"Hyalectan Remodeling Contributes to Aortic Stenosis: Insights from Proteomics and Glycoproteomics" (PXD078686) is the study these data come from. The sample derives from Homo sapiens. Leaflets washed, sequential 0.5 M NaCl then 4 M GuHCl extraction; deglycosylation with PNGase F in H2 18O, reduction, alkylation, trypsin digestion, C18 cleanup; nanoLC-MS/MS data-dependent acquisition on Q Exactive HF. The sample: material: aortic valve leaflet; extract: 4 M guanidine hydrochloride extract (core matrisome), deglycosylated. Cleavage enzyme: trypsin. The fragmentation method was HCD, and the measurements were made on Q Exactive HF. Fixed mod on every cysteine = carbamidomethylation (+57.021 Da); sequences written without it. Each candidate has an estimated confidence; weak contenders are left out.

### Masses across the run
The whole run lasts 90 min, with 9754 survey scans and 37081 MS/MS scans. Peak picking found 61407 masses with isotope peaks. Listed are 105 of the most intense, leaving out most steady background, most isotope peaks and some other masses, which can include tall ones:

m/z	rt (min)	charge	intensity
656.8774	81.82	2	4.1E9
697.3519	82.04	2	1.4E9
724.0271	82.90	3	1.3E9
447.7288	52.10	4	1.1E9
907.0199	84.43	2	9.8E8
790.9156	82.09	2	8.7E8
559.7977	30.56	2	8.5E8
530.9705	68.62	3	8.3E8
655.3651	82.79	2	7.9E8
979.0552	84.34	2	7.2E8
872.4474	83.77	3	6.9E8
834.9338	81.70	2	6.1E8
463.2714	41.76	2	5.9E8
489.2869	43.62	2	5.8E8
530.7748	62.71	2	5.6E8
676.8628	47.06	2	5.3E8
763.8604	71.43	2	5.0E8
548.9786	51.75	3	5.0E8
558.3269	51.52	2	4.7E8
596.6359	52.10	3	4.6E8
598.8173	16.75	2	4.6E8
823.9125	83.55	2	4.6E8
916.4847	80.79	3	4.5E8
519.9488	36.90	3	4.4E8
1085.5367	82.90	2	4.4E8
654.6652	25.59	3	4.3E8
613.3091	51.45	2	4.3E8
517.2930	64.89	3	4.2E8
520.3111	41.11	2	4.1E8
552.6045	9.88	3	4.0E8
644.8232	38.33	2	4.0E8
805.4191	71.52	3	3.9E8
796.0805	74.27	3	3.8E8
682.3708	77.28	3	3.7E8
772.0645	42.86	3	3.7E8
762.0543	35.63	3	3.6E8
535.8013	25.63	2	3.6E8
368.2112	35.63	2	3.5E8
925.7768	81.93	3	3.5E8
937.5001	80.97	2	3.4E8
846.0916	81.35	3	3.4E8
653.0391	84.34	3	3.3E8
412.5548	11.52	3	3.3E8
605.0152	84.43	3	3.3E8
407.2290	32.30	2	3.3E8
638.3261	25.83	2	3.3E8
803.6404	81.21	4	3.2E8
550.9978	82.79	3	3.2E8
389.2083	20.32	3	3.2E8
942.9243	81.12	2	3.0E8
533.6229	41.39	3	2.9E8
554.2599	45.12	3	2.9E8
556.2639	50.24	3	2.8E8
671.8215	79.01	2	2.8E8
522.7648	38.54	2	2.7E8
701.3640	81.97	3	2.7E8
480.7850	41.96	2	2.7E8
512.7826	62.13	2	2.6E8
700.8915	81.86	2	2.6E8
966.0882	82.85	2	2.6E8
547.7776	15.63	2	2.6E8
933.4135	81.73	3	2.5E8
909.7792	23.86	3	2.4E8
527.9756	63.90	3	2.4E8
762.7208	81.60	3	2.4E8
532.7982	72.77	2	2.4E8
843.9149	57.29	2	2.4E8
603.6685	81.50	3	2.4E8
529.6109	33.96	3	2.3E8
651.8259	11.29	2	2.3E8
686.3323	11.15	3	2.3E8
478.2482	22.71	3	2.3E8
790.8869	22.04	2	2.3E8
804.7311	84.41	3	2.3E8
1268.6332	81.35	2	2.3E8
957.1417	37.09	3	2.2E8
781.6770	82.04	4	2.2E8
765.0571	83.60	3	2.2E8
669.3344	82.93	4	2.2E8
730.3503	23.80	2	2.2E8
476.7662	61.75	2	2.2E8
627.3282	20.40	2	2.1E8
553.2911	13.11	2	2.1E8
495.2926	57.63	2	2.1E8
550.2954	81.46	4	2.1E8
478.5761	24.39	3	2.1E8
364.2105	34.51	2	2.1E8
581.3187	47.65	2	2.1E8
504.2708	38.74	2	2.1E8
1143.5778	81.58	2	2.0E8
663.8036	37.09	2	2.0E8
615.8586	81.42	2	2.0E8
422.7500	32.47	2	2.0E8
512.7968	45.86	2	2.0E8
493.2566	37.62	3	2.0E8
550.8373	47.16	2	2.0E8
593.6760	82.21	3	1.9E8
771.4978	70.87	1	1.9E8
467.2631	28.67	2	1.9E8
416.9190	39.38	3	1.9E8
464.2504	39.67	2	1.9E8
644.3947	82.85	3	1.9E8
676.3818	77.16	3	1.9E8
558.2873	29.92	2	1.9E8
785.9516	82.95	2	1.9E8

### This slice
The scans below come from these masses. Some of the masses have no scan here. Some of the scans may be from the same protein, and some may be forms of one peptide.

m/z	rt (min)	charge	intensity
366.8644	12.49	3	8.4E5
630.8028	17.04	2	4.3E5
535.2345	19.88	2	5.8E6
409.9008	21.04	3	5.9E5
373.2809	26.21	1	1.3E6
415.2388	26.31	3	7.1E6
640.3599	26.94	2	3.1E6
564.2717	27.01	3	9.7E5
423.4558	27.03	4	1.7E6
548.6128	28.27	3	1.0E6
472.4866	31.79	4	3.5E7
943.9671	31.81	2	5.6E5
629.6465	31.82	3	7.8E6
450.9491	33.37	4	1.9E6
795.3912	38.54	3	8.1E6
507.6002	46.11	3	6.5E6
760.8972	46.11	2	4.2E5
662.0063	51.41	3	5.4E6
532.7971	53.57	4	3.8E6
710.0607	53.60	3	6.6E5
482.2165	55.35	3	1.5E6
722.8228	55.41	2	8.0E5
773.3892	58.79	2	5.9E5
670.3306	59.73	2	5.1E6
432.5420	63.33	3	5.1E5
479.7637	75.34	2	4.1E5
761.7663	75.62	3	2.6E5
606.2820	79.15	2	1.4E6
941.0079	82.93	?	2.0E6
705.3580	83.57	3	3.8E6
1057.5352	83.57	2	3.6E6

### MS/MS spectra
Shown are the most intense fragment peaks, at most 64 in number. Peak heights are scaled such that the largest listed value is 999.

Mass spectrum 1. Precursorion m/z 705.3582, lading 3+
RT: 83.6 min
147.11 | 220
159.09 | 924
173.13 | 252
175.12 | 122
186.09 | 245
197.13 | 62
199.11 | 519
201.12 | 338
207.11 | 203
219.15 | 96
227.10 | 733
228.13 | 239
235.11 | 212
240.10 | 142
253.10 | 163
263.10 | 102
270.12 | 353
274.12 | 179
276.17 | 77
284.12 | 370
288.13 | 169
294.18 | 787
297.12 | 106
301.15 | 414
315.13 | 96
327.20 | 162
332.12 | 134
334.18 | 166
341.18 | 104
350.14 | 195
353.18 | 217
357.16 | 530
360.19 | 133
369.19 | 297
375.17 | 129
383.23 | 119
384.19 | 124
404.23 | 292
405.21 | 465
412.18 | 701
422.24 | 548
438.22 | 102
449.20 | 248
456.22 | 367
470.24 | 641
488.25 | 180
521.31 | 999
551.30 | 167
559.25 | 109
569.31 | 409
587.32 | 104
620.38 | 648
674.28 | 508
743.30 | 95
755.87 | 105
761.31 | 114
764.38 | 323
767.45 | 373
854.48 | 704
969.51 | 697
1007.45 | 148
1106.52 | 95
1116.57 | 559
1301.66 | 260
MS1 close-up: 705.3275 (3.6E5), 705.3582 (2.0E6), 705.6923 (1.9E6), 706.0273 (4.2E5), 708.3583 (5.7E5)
Peptide call: LSWTVPEGQFDSFVVQFK
Posterior probability: 99%
Protein: Tenascin-X (TNXB, P22105)
Ions assigned: 147.11 [y1], 294.18 [y2], 422.24 [y3], 521.31 [y4], 620.38 [y5], 767.45 [y6], 854.48 [y7], 969.51 [y8], 1116.57 [y9], 1301.66 [y11], 764.38 [y13 2+], 201.12 [b2], 488.25 [b4], 587.32 [b5], 276.17 [y2-H2O], 404.23 [y3-H2O], 405.21 [y3-NH3], 755.87 [y13-NH3 2+], 369.19 [b3-H2O], 470.24 [b4-H2O], 569.31 [b5-H2O], 173.13 [a2], 186.09 [int(GQ)], 197.13 [int(VP)], 199.11 [int(PE-CO)], 207.11 [int(SF-CO)], 227.10 [int(PE)], 228.13 [int(VQ)], 235.11 [int(SF)], 263.10 [int(FD)], 270.12 [int(WT-H2O)], 274.12 [int(SW)], 284.12 [int(PEG)], 288.13 [int(WT)], 297.12 [int(EGQ-H2O)], 315.13 [int(EGQ)], 327.20 [int(VVQ)], 332.12 [int(FDS-H2O)], 334.18 [int(SFV)], 350.14 [int(FDS)], 357.16 [int(SWT-H2O)], 375.17 [int(SWT)], 412.18 [int(PEGQ)], 449.20 [int(DSFV)], 674.28 [int(PEGQFD)], 159.09 [W immonium]

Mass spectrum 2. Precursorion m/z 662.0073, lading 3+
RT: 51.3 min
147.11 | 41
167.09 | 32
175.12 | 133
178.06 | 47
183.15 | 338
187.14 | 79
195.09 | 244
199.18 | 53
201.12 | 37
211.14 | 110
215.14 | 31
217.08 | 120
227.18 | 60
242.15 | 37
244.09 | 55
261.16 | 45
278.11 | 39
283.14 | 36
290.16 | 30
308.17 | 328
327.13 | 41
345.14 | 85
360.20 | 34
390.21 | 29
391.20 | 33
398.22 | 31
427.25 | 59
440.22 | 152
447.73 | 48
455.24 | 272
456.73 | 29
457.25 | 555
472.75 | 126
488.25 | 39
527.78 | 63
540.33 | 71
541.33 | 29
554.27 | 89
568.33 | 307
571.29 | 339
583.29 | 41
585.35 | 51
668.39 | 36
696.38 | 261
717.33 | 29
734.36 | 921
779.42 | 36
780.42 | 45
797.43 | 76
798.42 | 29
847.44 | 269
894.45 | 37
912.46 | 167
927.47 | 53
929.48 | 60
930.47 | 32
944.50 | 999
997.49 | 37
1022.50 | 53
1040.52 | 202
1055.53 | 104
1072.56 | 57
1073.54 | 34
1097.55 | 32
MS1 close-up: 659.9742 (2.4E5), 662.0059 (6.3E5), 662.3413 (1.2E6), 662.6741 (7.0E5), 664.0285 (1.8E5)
Peptide call: GHLFLQTDQPIYNPGQR
Posterior probability: 99%
Protein: Complement C4-A (C4A, P0C0L4) (or a close relative)
Ions assigned: 175.12 [y1], 360.20 [y3], 457.25 [y4], 571.29 [y5], 734.36 [y6], 847.44 [y7], 944.50 [y8], 472.75 [y8 2+], 1072.56 [y9], 195.09 [b2], 308.17 [b3], 455.24 [b4], 568.33 [b5], 696.38 [b6], 797.43 [b7], 912.46 [b8], 456.73 [b8 2+], 1040.52 [b9], 440.22 [y4-NH3], 554.27 [y5-NH3], 717.33 [y6-NH3], 927.47 [y8-NH3], 1055.53 [y9-NH3], 290.16 [b3-H2O], 779.42 [b7-H2O], 390.21 [b7-H2O 2+], 894.45 [b8-H2O], 447.73 [b8-H2O 2+], 1022.50 [b9-H2O], 167.09 [a2], 427.25 [a4], 540.33 [a5], 668.39 [a6], 183.15 [int(PI-CO)], 211.14 [int(PI)], 217.08 [int(TD)], 242.15 [int(LQ)], 244.09 [int(DQ)], 261.16 [int(LF)], 278.11 [int(YN)], 283.14 [int(PGQ)], 327.13 [int(QTD-H2O)], 345.14 [int(QTD)], 391.20 [int(IYN)], 398.22 [int(HLF)], 488.25 [int(PIYN)]

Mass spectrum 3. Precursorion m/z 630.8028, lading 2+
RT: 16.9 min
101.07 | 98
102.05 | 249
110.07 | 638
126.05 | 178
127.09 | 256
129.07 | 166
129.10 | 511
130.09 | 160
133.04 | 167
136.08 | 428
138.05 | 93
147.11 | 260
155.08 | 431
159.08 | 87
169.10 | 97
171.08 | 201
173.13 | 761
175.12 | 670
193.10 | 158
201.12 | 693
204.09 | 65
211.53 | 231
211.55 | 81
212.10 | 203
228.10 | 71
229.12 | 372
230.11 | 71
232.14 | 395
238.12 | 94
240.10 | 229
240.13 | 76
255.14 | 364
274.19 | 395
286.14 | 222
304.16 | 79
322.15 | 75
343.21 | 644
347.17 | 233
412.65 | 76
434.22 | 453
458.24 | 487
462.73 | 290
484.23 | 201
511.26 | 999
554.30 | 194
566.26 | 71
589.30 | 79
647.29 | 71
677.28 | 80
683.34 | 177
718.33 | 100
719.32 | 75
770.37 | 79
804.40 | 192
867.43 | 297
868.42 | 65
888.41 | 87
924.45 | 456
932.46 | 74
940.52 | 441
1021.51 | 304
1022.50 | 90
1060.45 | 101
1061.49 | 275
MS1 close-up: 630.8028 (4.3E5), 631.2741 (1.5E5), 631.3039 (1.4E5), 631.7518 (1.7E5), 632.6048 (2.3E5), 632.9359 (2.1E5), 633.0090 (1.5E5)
Peptide call: (-17.03)-QQPGPSEHIER
Posterior probability: 99%
Protein: Vasodilator-stimulated phosphoprotein (VASP, P50552)
Ions assigned: 175.12 [y1], 304.16 [y2], 554.30 [y4], 683.34 [y5], 770.37 [y6], 867.43 [y7], 434.22 [y7 2+], 924.45 [y8], 462.73 [y8 2+], 1021.51 [y9], 511.26 [y9 2+], 240.10 [b2], 212.10 [a2], 101.07 [Q immonium], 102.05 [E immonium], 110.07 [H immonium]

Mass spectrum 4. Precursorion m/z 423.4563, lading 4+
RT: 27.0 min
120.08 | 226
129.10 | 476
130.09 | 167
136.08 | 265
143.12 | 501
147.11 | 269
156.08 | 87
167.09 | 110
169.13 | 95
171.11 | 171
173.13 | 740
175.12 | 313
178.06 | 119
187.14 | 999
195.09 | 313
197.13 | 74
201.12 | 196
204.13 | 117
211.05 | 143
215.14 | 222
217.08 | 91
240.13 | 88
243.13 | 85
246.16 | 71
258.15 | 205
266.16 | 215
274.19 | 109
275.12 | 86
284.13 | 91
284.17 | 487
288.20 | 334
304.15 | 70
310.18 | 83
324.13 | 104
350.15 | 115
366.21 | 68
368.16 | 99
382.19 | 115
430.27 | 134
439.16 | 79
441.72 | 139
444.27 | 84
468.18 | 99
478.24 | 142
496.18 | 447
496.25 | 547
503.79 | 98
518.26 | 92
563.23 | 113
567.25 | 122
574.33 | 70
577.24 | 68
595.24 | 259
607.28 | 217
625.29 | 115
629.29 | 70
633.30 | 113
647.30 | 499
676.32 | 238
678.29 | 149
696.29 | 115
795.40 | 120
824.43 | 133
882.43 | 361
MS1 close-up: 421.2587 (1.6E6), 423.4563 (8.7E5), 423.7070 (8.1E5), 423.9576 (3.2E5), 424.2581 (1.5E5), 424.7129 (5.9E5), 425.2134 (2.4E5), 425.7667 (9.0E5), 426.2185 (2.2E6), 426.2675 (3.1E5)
Peptide call: GHEDGVTISGLEPDHK
Posterior probability: 99%
Protein: Tenascin-X (TNXB, P22105)
Ions assigned: 147.11 [y1], 284.17 [y2], 496.25 [y4], 625.29 [y5], 795.40 [y7], 882.43 [y8], 441.72 [y8 2+], 195.09 [b2], 324.13 [b3], 439.16 [b4], 496.18 [b5], 595.24 [b6], 696.29 [b7], 129.10 [y1-H2O], 130.09 [y1-NH3], 266.16 [y2-H2O], 478.24 [y4-H2O], 607.28 [y5-H2O], 304.15 [y5-H2O 2+], 577.24 [b6-H2O], 678.29 [b7-H2O], 167.09 [a2], 468.18 [a5], 567.25 [a6], 240.13 [int(GVT-H2O)], 258.15 [int(GVT)], 350.15 [int(PDH)]

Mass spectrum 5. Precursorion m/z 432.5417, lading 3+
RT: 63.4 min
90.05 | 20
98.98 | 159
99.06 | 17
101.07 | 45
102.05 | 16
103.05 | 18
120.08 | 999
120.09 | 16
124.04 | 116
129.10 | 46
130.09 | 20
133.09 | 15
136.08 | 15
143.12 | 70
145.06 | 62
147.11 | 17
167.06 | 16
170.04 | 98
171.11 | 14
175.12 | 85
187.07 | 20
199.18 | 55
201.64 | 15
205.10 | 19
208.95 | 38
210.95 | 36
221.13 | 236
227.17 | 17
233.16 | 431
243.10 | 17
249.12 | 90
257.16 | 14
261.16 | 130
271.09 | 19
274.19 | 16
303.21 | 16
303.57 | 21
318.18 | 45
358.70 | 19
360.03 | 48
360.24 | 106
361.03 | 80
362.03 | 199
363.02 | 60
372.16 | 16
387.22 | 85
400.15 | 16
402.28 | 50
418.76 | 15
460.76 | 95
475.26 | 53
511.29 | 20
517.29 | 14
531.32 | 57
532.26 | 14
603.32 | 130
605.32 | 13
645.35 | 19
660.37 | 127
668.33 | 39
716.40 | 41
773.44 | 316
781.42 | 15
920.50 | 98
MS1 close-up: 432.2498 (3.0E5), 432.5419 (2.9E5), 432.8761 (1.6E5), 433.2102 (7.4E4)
Peptide call: no reliable match
Seems to contain ions of: FLLFGIQDGKR (3+), giving 175.12 [y1], 261.16 [b2], 303.21 [y2], 360.24 [y3], 475.26 [y4], 603.32 [y5], 716.40 [y6], 920.50 [y8]

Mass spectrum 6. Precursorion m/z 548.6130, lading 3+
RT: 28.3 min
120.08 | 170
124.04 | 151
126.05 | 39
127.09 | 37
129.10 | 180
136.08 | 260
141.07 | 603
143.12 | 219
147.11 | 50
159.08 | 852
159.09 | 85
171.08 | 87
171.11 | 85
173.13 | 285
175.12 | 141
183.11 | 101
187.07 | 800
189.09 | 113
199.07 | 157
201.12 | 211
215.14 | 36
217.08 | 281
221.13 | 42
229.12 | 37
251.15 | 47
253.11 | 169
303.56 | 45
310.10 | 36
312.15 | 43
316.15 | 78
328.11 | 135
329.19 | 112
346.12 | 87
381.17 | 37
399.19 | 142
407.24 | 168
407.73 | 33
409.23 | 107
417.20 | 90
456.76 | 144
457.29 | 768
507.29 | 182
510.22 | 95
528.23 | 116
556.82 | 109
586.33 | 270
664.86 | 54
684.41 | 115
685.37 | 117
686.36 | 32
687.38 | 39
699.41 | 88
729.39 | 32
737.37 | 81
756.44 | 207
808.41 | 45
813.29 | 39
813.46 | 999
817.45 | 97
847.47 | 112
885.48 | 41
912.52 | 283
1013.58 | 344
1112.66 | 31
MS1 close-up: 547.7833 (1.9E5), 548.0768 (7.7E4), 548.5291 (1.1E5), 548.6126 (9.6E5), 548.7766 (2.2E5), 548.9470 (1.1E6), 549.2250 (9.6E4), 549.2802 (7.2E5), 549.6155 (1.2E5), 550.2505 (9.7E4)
Peptide call: GEESEVTVGGLEPGRK
Posterior probability: 99%
Protein: Tenascin-X (TNXB, P22105)
Ions assigned: 147.11 [y1], 457.29 [y4], 586.33 [y5], 699.41 [y6], 756.44 [y7], 813.46 [y8], 407.24 [y8 2+], 912.52 [y9], 456.76 [y9 2+], 1013.58 [y10], 507.29 [y10 2+], 1112.66 [y11], 556.82 [y11 2+], 664.86 [y13 2+], 729.39 [y14 2+], 187.07 [b2], 129.10 [y1-H2O], 159.08 [a2], 143.12 [int(GL-CO)], 171.11 [int(GL)], 173.13 [int(VT-CO)], 183.11 [int(VT-H2O)], 189.09 [int(ES-CO)], 199.07 [int(ES-H2O)], 201.12 [int(VT)], 217.08 [int(ES)], 229.12 [int(EV)], 316.15 [int(SEV)], 328.11 [int(EES-H2O)], 346.12 [int(EES)], 417.20 [int(SEVT)]

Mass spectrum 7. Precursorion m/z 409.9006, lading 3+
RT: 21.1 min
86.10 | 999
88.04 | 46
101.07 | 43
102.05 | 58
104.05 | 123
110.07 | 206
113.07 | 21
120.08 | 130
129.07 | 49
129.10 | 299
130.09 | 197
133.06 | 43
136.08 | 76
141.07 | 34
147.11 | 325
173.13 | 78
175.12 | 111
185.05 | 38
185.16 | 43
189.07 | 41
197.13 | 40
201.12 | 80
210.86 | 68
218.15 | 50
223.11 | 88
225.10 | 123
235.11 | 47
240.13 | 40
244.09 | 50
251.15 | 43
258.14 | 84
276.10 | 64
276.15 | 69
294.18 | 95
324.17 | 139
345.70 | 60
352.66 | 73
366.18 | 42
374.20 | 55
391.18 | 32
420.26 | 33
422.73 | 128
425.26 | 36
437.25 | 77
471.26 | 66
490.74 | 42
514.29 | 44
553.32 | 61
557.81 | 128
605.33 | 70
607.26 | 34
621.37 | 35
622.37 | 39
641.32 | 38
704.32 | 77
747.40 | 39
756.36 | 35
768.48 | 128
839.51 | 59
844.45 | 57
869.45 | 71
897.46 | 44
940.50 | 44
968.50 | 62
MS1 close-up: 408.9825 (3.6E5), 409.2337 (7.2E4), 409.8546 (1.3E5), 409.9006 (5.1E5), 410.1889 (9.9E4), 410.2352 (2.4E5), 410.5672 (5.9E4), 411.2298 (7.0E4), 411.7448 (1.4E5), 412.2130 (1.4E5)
Peptide call: ISGMAPRPSLAK
Posterior probability: 99%
Protein: Vitronectin (VTN, P04004)
Ions assigned: 147.11 [y1], 218.15 [y2], 768.48 [y7], 839.51 [y8], 420.26 [y8 2+], 514.29 [y10 2+], 557.81 [y11 2+], 201.12 [b2], 258.14 [b3], 897.46 [b9], 129.10 [y1-H2O], 130.09 [y1-NH3], 240.13 [b3-H2O], 173.13 [a2], 189.07 [int(GM)], 276.10 [int(SGM)], 622.37 [int(PRPSLA)], 86.10 [L/I immonium], 104.05 [M immonium]

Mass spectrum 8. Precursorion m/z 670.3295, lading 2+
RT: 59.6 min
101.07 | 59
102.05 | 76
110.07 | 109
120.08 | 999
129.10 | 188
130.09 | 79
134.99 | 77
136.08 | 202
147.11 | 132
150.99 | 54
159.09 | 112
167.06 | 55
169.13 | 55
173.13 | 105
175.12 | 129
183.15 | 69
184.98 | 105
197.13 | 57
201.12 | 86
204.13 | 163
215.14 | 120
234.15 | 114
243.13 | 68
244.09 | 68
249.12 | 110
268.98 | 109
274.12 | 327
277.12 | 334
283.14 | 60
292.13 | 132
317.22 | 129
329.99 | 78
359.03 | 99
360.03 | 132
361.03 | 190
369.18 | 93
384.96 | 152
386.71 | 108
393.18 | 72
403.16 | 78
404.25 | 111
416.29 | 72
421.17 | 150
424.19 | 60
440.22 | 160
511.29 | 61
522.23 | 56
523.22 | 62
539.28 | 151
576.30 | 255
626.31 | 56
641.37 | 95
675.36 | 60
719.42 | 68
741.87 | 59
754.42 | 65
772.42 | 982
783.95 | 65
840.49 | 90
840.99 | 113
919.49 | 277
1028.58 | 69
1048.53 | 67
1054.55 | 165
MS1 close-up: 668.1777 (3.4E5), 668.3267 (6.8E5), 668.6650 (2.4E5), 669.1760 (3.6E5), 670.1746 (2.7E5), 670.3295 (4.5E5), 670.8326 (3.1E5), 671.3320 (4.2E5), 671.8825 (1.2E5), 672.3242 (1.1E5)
Peptide call: GSFEFPVGDAVSK
Posterior probability: 99%
Protein: Complement C4-A (C4A, P0C0L4) (or a close relative)
Ions assigned: 147.11 [y1], 234.15 [y2], 404.25 [y4], 576.30 [y6], 675.36 [y7], 772.42 [y8], 386.71 [y8 2+], 919.49 [y9], 1048.53 [y10], 292.13 [b3], 421.17 [b4], 129.10 [y1-H2O], 130.09 [y1-NH3], 754.42 [y8-H2O], 274.12 [b3-H2O], 403.16 [b4-H2O], 393.18 [a4], 169.13 [int(PV-CO)], 197.13 [int(PV)], 244.09 [int(GDA)], 249.12 [int(FE-CO)], 277.12 [int(FE)], 369.18 [int(PVGD)], 424.19 [int(FEF)], 440.22 [int(PVGDA)], 539.28 [int(PVGDAV)], 102.05 [E immonium], 120.08 [F immonium]

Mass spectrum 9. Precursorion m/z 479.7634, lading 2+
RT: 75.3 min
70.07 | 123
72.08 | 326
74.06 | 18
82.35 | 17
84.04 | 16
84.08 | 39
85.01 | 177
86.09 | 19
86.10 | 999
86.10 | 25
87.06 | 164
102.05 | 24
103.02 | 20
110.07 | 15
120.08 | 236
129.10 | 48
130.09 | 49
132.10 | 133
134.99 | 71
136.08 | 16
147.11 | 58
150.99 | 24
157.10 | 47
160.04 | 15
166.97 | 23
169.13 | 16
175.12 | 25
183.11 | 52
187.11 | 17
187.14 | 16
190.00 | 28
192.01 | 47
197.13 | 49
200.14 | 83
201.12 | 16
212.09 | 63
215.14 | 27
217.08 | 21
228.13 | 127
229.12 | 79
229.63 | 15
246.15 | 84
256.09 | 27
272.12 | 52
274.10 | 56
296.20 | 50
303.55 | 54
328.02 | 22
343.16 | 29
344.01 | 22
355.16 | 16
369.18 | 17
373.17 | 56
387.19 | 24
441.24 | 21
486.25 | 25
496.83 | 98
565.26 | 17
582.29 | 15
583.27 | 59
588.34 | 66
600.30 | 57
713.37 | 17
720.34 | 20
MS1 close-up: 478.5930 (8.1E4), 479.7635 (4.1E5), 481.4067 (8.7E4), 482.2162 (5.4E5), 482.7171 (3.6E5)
Peptide call: VGDTLNLNL
Posterior probability: 99%
Protein: Complement C4-A (C4A, P0C0L4) (or a close relative)
Ions assigned: 132.10 [y1], 246.15 [y2], 157.10 [b2], 272.12 [b3], 373.17 [b4], 486.25 [b5], 600.30 [b6], 228.13 [y2-H2O], 229.12 [y2-NH3], 355.16 [b4-H2O], 582.29 [b6-H2O], 583.27 [b6-NH3], 129.10 [a2], 187.14 [int(TL-CO)], 197.13 [int(TL-H2O)], 215.14 [int(TL)], 217.08 [int(DT)], 256.09 [int(GDT-H2O)], 274.10 [int(GDT)], 387.19 [int(GDTL)], 72.08 [V immonium], 74.06 [T immonium], 86.10 [L/I immonium], 87.06 [N immonium]

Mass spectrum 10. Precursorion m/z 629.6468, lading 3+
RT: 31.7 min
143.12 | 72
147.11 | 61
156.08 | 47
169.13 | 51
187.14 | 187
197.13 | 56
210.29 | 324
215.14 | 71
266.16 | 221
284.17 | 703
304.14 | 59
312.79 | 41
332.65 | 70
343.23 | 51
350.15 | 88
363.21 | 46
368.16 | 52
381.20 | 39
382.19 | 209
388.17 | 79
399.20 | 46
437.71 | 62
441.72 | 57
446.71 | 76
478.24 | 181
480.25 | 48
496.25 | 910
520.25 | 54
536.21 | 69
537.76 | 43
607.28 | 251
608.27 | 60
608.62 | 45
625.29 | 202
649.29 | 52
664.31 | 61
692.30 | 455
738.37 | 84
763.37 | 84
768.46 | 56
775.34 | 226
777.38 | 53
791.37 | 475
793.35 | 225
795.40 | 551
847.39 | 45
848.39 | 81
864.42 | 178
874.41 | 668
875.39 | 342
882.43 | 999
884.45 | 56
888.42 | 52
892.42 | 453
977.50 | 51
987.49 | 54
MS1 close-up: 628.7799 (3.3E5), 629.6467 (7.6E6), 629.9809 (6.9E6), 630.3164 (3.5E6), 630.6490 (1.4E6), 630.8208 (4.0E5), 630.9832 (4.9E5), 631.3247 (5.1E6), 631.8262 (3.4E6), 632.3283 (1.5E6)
Relative to scan 4, this peptide measures about 196.12 Da heavier. Shared peaks include that scan's y1, y2, y4, y5, y7, y8 and y8 2+. Shifted by that mass: scan 4's b3 to 520.25 (b5 here), b5 to 692.30 (b7 here), b6 to 791.37 (b8 here), b7 to 892.42 (b9 here).
Peptide call: VPGHEDGVTISGLEPDHK
Posterior probability: 99%
Protein: Tenascin-X (TNXB, P22105)
Ions assigned: 147.11 [y1], 284.17 [y2], 399.20 [y3], 496.25 [y4], 625.29 [y5], 738.37 [y6], 795.40 [y7], 882.43 [y8], 441.72 [y8 2+], 197.13 [b2], 520.25 [b5], 692.30 [b7], 791.37 [b8], 892.42 [b9], 446.71 [b9 2+], 266.16 [y2-H2O], 478.24 [y4-H2O], 607.28 [y5-H2O], 608.27 [y5-NH3], 304.14 [y5-H2O 2+], 864.42 [y8-H2O], 977.50 [y9-H2O], 874.41 [b9-H2O], 437.71 [b9-H2O 2+], 987.49 [b10-H2O], 537.76 [b11-H2O 2+], 169.13 [a2], 664.31 [a7], 763.37 [a8], 187.14 [int(TI-CO)], 215.14 [int(TI)], 350.15 [int(PDH)], 536.21 [int(PGHED)]

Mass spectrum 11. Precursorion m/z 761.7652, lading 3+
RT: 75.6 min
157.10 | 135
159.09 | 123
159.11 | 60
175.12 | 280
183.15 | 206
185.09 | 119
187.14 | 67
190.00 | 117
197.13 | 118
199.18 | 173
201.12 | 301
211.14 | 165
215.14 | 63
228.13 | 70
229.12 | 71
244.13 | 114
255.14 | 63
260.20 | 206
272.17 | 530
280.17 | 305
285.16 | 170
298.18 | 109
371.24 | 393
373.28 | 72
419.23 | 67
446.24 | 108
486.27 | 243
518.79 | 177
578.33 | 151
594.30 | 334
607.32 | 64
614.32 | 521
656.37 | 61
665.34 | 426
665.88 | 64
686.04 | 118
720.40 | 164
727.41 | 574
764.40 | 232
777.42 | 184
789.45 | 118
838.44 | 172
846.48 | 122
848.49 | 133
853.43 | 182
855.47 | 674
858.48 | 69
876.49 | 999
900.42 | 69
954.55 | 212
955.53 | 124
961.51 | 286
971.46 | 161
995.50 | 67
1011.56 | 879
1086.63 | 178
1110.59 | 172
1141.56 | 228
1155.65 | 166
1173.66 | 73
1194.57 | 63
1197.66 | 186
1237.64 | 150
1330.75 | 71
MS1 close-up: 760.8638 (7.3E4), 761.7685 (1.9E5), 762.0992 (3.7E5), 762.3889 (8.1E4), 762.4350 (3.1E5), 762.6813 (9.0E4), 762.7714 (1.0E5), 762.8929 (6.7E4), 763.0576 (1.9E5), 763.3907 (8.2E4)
Peptide call: SPSVVHLGVPLSVGVQLQDVPR
Posterior probability: 99%
Protein: Complement C4-A (C4A, P0C0L4) (or a close relative)
Ions assigned: 175.12 [y1], 272.17 [y2], 371.24 [y3], 486.27 [y4], 614.32 [y5], 727.41 [y6], 855.47 [y7], 1011.56 [y9], 1197.66 [y11], 185.09 [b2], 607.32 [b6], 720.40 [b7], 777.42 [b8], 876.49 [b9], 1086.63 [b11], 1173.66 [b12], 255.14 [y2-NH3], 838.44 [y7-NH3], 419.23 [y7-H2O 2+], 858.48 [b9-H2O], 955.53 [b10-H2O], 1155.65 [b12-H2O], 578.33 [b12-H2O 2+], 157.10 [a2], 244.13 [a3], 183.15 [int(PL-CO)], 197.13 [int(VP)], 201.12 [int(LS)], 211.14 [int(PL)], 228.13 [int(VQ)], 280.17 [int(PLS-H2O)], 285.16 [int(GVQ)], 298.18 [int(PLS)]

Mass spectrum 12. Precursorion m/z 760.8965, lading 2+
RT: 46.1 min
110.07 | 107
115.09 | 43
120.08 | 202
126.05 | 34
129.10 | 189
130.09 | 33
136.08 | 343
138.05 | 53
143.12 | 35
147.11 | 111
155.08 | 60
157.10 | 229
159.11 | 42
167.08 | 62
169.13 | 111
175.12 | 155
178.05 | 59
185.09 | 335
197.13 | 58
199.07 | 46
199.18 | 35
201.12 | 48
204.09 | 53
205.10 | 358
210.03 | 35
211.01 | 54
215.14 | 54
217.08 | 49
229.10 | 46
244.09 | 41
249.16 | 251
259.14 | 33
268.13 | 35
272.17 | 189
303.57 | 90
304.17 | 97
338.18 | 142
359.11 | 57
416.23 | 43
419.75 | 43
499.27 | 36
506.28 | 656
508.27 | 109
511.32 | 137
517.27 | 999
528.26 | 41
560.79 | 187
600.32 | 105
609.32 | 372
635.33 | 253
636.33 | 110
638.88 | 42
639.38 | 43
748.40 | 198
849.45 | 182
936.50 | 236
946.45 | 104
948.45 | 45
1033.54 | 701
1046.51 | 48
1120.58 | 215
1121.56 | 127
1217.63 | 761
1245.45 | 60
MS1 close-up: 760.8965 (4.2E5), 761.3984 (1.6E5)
Peptide call: FGVPSPSTLEPHPR
Posterior probability: 99%
Protein: Tenascin-X (TNXB, P22105) (or a close relative)
Ions assigned: 175.12 [y1], 272.17 [y2], 506.28 [y4], 635.33 [y5], 748.40 [y6], 849.45 [y7], 936.50 [y8], 1033.54 [y9], 517.27 [y9 2+], 1120.58 [y10], 560.79 [y10 2+], 1217.63 [y11], 609.32 [y11 2+], 205.10 [b2], 304.17 [b3], 416.23 [y7-H2O 2+], 508.27 [y9-H2O 2+], 600.32 [y11-H2O 2+], 129.10 [int(GV-CO)], 157.10 [int(GV)], 167.08 [int(PS-H2O)], 169.13 [int(VP-CO)], 185.09 [int(PS)], 197.13 [int(VP)], 215.14 [int(TL)], 110.07 [H immonium], 120.08 [F immonium]

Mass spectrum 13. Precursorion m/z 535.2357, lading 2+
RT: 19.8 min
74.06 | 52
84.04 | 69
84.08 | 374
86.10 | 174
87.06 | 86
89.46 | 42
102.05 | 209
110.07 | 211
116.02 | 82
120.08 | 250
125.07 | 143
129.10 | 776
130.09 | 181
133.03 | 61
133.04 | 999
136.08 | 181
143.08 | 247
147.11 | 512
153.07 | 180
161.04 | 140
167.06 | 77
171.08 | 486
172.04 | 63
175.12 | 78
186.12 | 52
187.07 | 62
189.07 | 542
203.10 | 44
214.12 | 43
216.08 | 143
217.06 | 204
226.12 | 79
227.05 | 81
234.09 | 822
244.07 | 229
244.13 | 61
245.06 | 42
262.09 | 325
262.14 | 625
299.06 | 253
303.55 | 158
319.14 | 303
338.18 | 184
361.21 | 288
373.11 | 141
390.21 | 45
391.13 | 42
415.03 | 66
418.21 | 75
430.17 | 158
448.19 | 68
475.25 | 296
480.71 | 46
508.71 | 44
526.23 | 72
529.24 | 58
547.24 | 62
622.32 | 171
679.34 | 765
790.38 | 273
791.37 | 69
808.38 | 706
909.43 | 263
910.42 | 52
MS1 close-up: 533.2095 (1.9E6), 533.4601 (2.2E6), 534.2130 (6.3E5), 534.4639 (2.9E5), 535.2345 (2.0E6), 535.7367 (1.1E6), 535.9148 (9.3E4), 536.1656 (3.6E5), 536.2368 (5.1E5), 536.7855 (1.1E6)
Peptide call: CTEGFNVDK
Posterior probability: 99%
Protein: Vitronectin (VTN, P04004)
Ions assigned: 147.11 [y1], 262.14 [y2], 361.21 [y3], 475.25 [y4], 622.32 [y5], 679.34 [y6], 808.38 [y7], 909.43 [y8], 262.09 [b2], 391.13 [b3], 129.10 [y1-H2O], 130.09 [y1-NH3], 244.13 [y2-H2O], 790.38 [y7-H2O], 791.37 [y7-NH3], 244.07 [b2-H2O], 373.11 [b3-H2O], 133.04 [a1], 234.09 [a2], 526.23 [p-H2O 2+], 186.12 [int(NV-CO)], 187.07 [int(EG)], 214.12 [int(NV)], 319.14 [int(GFN)], 418.21 [int(GFNV)], 448.19 [int(EGFN)], 74.06 [T immonium], 84.04 [E-H2O immonium], 84.08 [K-NH3 immonium], 87.06 [N immonium], 102.05 [E immonium], 120.08 [F immonium]

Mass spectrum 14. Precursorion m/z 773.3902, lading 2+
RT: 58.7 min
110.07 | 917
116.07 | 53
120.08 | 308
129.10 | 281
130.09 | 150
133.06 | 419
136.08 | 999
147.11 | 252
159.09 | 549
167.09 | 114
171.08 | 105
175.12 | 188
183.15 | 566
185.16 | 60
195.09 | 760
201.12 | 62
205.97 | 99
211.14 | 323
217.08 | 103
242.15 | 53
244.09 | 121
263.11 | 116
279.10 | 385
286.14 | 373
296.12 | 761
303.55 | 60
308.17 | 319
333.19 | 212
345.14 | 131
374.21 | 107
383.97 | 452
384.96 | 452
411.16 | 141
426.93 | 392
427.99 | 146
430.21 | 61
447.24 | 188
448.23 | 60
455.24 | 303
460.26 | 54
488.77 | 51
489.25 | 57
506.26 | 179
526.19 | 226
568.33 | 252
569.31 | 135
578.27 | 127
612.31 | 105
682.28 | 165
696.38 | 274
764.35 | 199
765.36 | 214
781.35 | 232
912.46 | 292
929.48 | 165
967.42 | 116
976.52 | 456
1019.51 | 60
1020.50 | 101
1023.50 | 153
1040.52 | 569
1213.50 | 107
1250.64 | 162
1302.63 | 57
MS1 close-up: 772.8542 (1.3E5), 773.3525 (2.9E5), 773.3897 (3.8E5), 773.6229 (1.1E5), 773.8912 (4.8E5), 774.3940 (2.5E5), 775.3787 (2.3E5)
Compared with scan 2, this peptide measures about 438.23 Da lighter. Recurring here: scan 2's b2, b3, b4, b5, b6, b8 and b9. Shifted by that mass: that scan's y5 to 133.06 (y1 here), y6 to 296.12 (y2 here), y8 to 506.26 (y4 here).
Peptide call: GHLFLQTDQPIYN
Posterior probability: 99%
Protein: Complement C4-A (C4A, P0C0L4) (or a close relative)
Ions assigned: 133.06 [y1], 296.12 [y2], 506.26 [y4], 195.09 [b2], 308.17 [b3], 455.24 [b4], 568.33 [b5], 696.38 [b6], 912.46 [b8], 1040.52 [b9], 1250.64 [b11], 279.10 [y2-NH3], 1023.50 [b9-NH3], 167.09 [a2], 183.15 [int(PI-CO)], 211.14 [int(PI)], 217.08 [int(TD)], 242.15 [int(LQ)], 345.14 [int(QTD)], 374.21 [int(PIY)], 110.07 [H immonium], 120.08 [F immonium], 136.08 [Y immonium]

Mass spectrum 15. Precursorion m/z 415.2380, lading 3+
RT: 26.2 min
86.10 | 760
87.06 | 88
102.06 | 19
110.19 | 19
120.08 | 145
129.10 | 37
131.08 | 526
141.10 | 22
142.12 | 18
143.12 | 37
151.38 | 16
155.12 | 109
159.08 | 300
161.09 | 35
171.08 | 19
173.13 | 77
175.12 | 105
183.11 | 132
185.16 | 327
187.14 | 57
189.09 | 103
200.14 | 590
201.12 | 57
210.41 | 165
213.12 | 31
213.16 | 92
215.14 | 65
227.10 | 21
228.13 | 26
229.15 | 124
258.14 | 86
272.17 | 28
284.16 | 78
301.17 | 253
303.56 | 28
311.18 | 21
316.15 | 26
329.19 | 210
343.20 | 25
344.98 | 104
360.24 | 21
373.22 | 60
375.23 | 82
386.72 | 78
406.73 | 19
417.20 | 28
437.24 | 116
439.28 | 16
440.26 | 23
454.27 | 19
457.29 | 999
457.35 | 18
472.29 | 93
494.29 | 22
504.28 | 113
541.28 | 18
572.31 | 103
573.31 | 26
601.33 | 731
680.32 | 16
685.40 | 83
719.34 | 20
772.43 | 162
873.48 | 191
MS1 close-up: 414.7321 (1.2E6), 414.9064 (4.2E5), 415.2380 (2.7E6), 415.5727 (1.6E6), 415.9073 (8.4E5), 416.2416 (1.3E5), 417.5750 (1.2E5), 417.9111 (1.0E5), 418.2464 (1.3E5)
Peptide call: SAVITSLDPGRK
Posterior probability: 99%
Protein: Tenascin-X (TNXB, P22105)
Ions assigned: 360.24 [y3], 457.29 [y4], 229.15 [y4 2+], 572.31 [y5], 685.40 [y6], 343.20 [y6 2+], 772.43 [y7], 386.72 [y7 2+], 873.48 [y8], 437.24 [y8 2+], 159.08 [b2], 258.14 [b3], 129.10 [y1-H2O], 439.28 [y4-H2O], 440.26 [y4-NH3], 454.27 [b5-H2O], 131.08 [a2], 161.09 [int(TS-CO)], 171.08 [int(TS-H2O)], 173.13 [int(SL-CO)], 183.11 [int(SL-H2O)], 185.16 [int(VI-CO)], 187.14 [int(IT-CO)], 189.09 [int(TS)], 201.12 [int(SL)], 213.16 [int(VI)], 215.14 [int(IT)], 311.18 [int(PGR)], 316.15 [int(SLD)], 417.20 [int(TSLD)], 86.10 [L/I immonium]

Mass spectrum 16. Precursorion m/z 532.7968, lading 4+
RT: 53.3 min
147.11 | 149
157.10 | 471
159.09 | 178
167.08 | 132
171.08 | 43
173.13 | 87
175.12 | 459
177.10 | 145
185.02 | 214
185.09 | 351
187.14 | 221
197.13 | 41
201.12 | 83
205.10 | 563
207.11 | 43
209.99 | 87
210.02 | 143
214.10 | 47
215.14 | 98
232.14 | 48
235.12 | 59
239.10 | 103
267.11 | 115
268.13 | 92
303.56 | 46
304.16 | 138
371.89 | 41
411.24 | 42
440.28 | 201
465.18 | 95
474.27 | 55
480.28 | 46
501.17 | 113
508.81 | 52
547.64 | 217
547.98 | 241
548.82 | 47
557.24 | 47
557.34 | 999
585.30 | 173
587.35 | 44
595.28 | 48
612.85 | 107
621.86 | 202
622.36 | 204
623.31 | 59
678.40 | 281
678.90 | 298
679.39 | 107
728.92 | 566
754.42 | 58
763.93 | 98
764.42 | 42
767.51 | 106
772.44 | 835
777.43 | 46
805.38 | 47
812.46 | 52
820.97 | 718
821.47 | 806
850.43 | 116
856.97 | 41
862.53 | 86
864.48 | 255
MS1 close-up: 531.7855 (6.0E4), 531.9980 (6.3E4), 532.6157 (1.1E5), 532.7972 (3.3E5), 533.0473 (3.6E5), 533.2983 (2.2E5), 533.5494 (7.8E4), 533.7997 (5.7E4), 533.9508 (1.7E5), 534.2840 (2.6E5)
Against scan 12, this peptide measures about 607.38 Da heavier. Recurring here: that scan's b2, b3 and y1. Moved by the same mass, divided by the ion's charge: scan 12's y9 2+ to 820.97 (y14 2+ here), y10 2+ to 864.48 (y15 2+ here).
Peptide call: FGVPSPSTLEPHPRPLLQR
Posterior probability: 99%
Protein: Tenascin-X (TNXB, P22105) (or a close relative)
Ions assigned: 175.12 [y1], 440.28 [y7 2+], 508.81 [y8 2+], 557.34 [y9 2+], 371.89 [y9 3+], 621.86 [y10 2+], 678.40 [y11 2+], 728.92 [y12 2+], 772.44 [y13 2+], 820.97 [y14 2+], 547.64 [y14 3+], 864.48 [y15 2+], 205.10 [b2], 304.16 [b3], 585.30 [b6], 862.53 [y7-NH3], 548.82 [y9-NH3 2+], 612.85 [y10-H2O 2+], 763.93 [y13-NH3 2+], 812.46 [y14-NH3 2+], 177.10 [a2], 157.10 [int(GV)], 167.08 [int(PS-H2O)], 185.09 [int(PS)], 187.14 [int(TL-CO)], 197.13 [int(VP)], 215.14 [int(TL)], 547.98 [y14 3+ isotope], 622.36 [y10 2+ isotope], 678.90 [y11 2+ isotope], 821.47 [y14 2+ isotope]

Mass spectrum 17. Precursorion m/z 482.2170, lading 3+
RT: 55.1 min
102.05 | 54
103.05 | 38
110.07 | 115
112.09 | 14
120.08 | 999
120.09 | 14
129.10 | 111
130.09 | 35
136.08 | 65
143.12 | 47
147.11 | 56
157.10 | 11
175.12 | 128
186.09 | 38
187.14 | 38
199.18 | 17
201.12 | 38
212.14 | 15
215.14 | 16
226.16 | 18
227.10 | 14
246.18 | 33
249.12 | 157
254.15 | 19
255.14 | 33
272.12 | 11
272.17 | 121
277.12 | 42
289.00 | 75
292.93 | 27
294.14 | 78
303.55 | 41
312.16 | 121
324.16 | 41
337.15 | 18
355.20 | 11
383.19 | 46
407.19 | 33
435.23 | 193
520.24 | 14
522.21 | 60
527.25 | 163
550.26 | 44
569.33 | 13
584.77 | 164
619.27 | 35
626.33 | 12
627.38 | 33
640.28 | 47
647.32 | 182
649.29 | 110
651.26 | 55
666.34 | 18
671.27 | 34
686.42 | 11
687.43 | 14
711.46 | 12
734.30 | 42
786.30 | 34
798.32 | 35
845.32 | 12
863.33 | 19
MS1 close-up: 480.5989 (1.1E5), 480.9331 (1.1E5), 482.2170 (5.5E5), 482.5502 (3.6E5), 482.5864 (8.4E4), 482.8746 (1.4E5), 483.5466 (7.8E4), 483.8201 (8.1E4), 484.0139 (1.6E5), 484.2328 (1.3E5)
Peptide call: FEDGVLDPDYPR with a sodium ion in place of a proton (+21.982 Da); the site is not settled
Posterior probability: 90%
Protein: Vitronectin (VTN, P04004)
Ions assigned: 175.12 [y1], 272.17 [y2], 435.23 [y3], 550.26 [y4], 647.32 [y5], 324.16 [y5 2+], 527.25 [y9 2+], 584.77 [y10 2+], 649.29 [y11 2+], 277.12 [b2], 798.32 [b7], 255.14 [y2-NH3], 640.28 [y11-H2O 2+], 249.12 [a2], 129.10 [int(GV-CO)], 157.10 [int(GV)], 272.12 [int(DGV)], 407.19 [int(GVLD(+21.98))], 102.05 [E immonium], 112.09 [R-NH3 immonium], 120.08 [F immonium], 136.08 [Y immonium]

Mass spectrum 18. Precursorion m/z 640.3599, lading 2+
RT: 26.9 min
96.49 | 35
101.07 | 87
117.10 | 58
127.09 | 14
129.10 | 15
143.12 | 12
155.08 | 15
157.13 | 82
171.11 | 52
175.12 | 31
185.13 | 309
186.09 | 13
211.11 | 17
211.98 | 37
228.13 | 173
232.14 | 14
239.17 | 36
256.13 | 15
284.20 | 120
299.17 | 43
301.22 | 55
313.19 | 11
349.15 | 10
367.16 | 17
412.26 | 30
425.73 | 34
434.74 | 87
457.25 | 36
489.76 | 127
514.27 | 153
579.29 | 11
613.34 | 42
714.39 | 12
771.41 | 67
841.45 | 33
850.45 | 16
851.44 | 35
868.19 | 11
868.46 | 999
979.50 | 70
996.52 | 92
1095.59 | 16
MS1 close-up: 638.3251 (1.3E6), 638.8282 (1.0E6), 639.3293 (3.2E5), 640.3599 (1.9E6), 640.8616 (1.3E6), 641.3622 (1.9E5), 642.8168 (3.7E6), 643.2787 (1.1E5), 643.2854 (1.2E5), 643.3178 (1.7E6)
Peptide call: IAVQPGTVGPQGR
Posterior probability: 99%
Protein: Collagen alpha-2(IV) chain (COL4A2, P08572)
Ions assigned: 175.12 [y1], 232.14 [y2], 457.25 [y4], 514.27 [y5], 613.34 [y6], 714.39 [y7], 771.41 [y8], 868.46 [y9], 434.74 [y9 2+], 996.52 [y10], 1095.59 [y11], 185.13 [b2], 284.20 [b3], 412.26 [b4], 850.45 [y9-H2O], 851.44 [y9-NH3], 425.73 [y9-H2O 2+], 979.50 [y10-NH3], 489.76 [y10-H2O 2+], 157.13 [a2], 127.09 [int(PG-CO)], 143.12 [int(AV-CO)], 155.08 [int(PG)], 171.11 [int(AV)], 186.09 [int(QG)], 228.13 [int(VQ)], 256.13 [int(PGT)], 299.17 [int(AVQ)], 101.07 [Q immonium]

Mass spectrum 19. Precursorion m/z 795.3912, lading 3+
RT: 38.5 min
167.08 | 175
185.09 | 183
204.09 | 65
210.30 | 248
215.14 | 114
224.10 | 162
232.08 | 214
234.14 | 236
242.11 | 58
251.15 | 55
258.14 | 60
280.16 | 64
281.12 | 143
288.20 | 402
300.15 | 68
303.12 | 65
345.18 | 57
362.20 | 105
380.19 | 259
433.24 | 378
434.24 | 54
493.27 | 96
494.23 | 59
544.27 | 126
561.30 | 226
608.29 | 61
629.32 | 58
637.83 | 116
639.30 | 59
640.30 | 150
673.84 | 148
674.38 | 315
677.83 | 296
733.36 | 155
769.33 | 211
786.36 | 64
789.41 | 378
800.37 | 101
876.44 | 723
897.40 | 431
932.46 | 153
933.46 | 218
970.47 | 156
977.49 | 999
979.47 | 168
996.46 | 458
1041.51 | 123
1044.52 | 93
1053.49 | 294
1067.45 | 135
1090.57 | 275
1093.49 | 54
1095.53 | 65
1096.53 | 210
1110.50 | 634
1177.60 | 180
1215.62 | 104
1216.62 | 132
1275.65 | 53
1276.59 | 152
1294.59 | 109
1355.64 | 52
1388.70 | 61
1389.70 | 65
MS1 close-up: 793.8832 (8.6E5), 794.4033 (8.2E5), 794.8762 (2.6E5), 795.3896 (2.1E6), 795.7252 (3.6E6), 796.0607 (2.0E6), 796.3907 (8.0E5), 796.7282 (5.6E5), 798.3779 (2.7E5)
Peptide call: NN(+0.98)ATVHEQVGGPSLTSDLQAQSK with an M+2 precursor
Posterior probability: 65%
Alternatives: N(+0.98)NATVHEQVGGPSLTSDLQAQSK with an M+2 precursor, probability 25%
Protein: Vitronectin (VTN, P04004)
Ions assigned (best match): 234.14 [y2], 362.20 [y3], 433.24 [y4], 561.30 [y5], 674.38 [y6], 789.41 [y7], 876.44 [y8], 977.49 [y9], 1090.57 [y10], 1177.60 [y11], 637.83 [y12 2+], 1388.70 [y14], 1041.51 [y20 2+], 345.18 [y3-NH3], 544.27 [y5-NH3], 629.32 [y12-NH3 2+], 932.46 [y18-H2O 2+], 224.10 [int(GPS-H2O)], 242.11 [int(GPS)], 494.23 [int(VHEQ)], 1389.70 [y14 isotope]

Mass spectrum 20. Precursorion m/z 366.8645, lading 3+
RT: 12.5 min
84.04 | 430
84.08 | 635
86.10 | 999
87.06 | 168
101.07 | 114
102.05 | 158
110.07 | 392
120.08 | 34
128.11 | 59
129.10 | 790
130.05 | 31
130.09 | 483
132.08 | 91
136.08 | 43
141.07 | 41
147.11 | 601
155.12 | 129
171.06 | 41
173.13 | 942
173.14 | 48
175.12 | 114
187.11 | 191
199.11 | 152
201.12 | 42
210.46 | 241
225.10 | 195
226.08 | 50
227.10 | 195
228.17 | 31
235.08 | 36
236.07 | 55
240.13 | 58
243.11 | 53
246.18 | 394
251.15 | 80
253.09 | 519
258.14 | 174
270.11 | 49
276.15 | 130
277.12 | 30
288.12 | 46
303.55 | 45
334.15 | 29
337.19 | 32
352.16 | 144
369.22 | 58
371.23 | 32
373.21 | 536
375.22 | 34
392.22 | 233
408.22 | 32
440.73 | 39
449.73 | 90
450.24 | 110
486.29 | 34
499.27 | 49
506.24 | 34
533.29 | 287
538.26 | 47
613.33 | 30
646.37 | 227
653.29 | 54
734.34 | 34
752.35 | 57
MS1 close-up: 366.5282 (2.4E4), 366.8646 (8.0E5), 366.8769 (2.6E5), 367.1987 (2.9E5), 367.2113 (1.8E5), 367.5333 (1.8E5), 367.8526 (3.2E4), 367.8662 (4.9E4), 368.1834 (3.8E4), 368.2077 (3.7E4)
Peptide call: TVDHLGTEVK
Posterior probability: 99%
Protein: Placenta-specific protein 9 (PLAC9, Q5JTB6)
Ions assigned: 147.11 [y1], 246.18 [y2], 375.22 [y3], 533.29 [y5], 646.37 [y6], 392.22 [y7 2+], 449.73 [y8 2+], 499.27 [y9 2+], 201.12 [b2], 129.10 [y1-H2O], 130.09 [y1-NH3], 228.17 [y2-H2O], 258.14 [y5-H2O 2+], 440.73 [y8-H2O 2+], 173.13 [a2], 225.10 [int(DH-CO)], 251.15 [int(HL)], 253.09 [int(DH)], 270.11 [int(GTE-H2O)], 288.12 [int(GTE)], 352.16 [int(VDH)], 84.04 [E-H2O immonium], 84.08 [K-NH3 immonium], 86.10 [L/I immonium], 102.05 [E immonium], 110.07 [H immonium]

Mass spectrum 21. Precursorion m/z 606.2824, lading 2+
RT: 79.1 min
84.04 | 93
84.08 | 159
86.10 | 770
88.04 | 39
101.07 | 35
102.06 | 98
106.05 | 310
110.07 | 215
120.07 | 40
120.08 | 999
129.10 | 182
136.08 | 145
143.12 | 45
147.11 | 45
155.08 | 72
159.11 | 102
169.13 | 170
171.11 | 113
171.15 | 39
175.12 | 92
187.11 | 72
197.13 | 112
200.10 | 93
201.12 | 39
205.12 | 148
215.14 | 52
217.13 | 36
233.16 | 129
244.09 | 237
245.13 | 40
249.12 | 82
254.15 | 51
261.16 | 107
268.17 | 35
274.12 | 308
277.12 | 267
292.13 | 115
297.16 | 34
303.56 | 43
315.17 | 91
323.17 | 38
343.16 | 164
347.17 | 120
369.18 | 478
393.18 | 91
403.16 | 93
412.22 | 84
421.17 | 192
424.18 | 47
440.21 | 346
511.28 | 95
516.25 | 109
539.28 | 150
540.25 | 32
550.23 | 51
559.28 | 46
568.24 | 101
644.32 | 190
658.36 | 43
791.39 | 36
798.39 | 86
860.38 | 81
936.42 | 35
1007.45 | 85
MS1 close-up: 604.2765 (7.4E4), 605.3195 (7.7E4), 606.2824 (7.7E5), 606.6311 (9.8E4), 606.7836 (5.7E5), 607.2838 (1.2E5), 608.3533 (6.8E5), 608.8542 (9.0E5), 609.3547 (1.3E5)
Against scan 8, this peptide measures about 128.09 Da lighter. Recurring here: scan 8's b3 and b4. Shifted by that mass: that scan's y2 to 106.05 (y1 here), y8 to 644.32 (y7 here), y9 to 791.39 (y8 here).
Peptide call: GSFEFPVGDAVS
Posterior probability: 99%
Protein: Complement C4-A (C4A, P0C0L4) (or a close relative)
Ions assigned: 106.05 [y1], 205.12 [y2], 644.32 [y7], 791.39 [y8], 292.13 [b3], 421.17 [b4], 568.24 [b5], 936.42 [b9], 1007.45 [b10], 88.04 [y1-H2O], 187.11 [y2-H2O], 274.12 [b3-H2O], 403.16 [b4-H2O], 550.23 [b5-H2O], 393.18 [a4], 540.25 [a5], 244.09 [int(GDA)], 254.15 [int(PVG)], 343.16 [int(VGDA)], 369.18 [int(PVGD)], 424.18 [int(FEF)], 440.21 [int(PVGDA)], 539.28 [int(PVGDAV)], 84.04 [E-H2O immonium], 102.06 [E immonium], 120.08 [F immonium]

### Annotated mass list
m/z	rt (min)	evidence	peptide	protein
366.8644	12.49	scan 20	TVDHLGTEVK	PLAC9
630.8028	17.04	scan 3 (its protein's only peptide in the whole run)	(-17.03)-QQPGPSEHIER	VASP (rests on one peptide)
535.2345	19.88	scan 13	CTEGFNVDK	VTN
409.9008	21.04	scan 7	ISGMAPRPSLAK	VTN
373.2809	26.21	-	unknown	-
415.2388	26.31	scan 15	SAVITSLDPGRK	TNXB
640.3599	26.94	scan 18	IAVQPGTVGPQGR	COL4A2
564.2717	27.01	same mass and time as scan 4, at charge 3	GHEDGVTISGLEPDHK	TNXB
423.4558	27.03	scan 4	GHEDGVTISGLEPDHK	TNXB
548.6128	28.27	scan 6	GEESEVTVGGLEPGRK	TNXB
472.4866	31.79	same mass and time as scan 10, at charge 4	VPGHEDGVTISGLEPDHK	TNXB
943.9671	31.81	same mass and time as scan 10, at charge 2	VPGHEDGVTISGLEPDHK	TNXB
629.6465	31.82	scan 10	VPGHEDGVTISGLEPDHK	TNXB
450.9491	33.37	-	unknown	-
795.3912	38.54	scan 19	NN(+0.98)ATVHEQVGGPSLTSDLQAQSK with an M+2 precursor (uncertain)	VTN
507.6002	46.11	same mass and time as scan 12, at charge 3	FGVPSPSTLEPHPR	TNXB (or a close relative)
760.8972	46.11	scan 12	FGVPSPSTLEPHPR	TNXB (or a close relative)
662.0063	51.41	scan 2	GHLFLQTDQPIYNPGQR	C4A (or a close relative)
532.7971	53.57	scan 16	FGVPSPSTLEPHPRPLLQR	TNXB (or a close relative)
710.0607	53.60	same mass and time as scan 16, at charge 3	FGVPSPSTLEPHPRPLLQR	TNXB (or a close relative)
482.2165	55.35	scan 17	FEDGVLDPDYPR, carrying a sodium ion in place of a proton (+21.982 Da) at an undetermined site	VTN
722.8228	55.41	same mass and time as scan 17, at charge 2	FEDGVLDPDYPR + a sodium ion in place of a proton (+21.982 Da) (site open)	VTN
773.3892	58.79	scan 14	GHLFLQTDQPIYN	C4A (or a close relative)
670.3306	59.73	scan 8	GSFEFPVGDAVSK	C4A (or a close relative)
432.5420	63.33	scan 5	unknown	-
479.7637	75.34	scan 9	VGDTLNLNL	C4A (or a close relative)
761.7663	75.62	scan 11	SPSVVHLGVPLSVGVQLQDVPR	C4A (or a close relative)
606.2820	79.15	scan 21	GSFEFPVGDAVS	C4A (or a close relative)
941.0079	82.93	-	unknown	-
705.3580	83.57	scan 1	LSWTVPEGQFDSFVVQFK	TNXB
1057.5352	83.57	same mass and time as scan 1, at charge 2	LSWTVPEGQFDSFVVQFK	TNXB

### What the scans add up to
- Scans 1, 4, 6, 10, 12, 15 and 16: 7 peptides of Tenascin-X (TNXB, P22105). These scans cover residues 1114-1125, 1692-1709, 2143-2158, 2240-2257 and 3689-3707 of its 4244 residues. 2 of the peptides could also come from a close relative.
- Scans 2, 8, 9, 11, 14 and 21: 6 peptides of Complement C4-A (C4A, P0C0L4). These scans cover residues 27-48, 139-155, 485-493 and 917-929 of its 1744 residues. Each could also come from a close relative.
- Scans 7, 13, 17 and 19: 4 peptides of Vitronectin (VTN, P04004). These scans cover residues 28-36, 85-107, 230-241 and 356-367 of its 478 residues.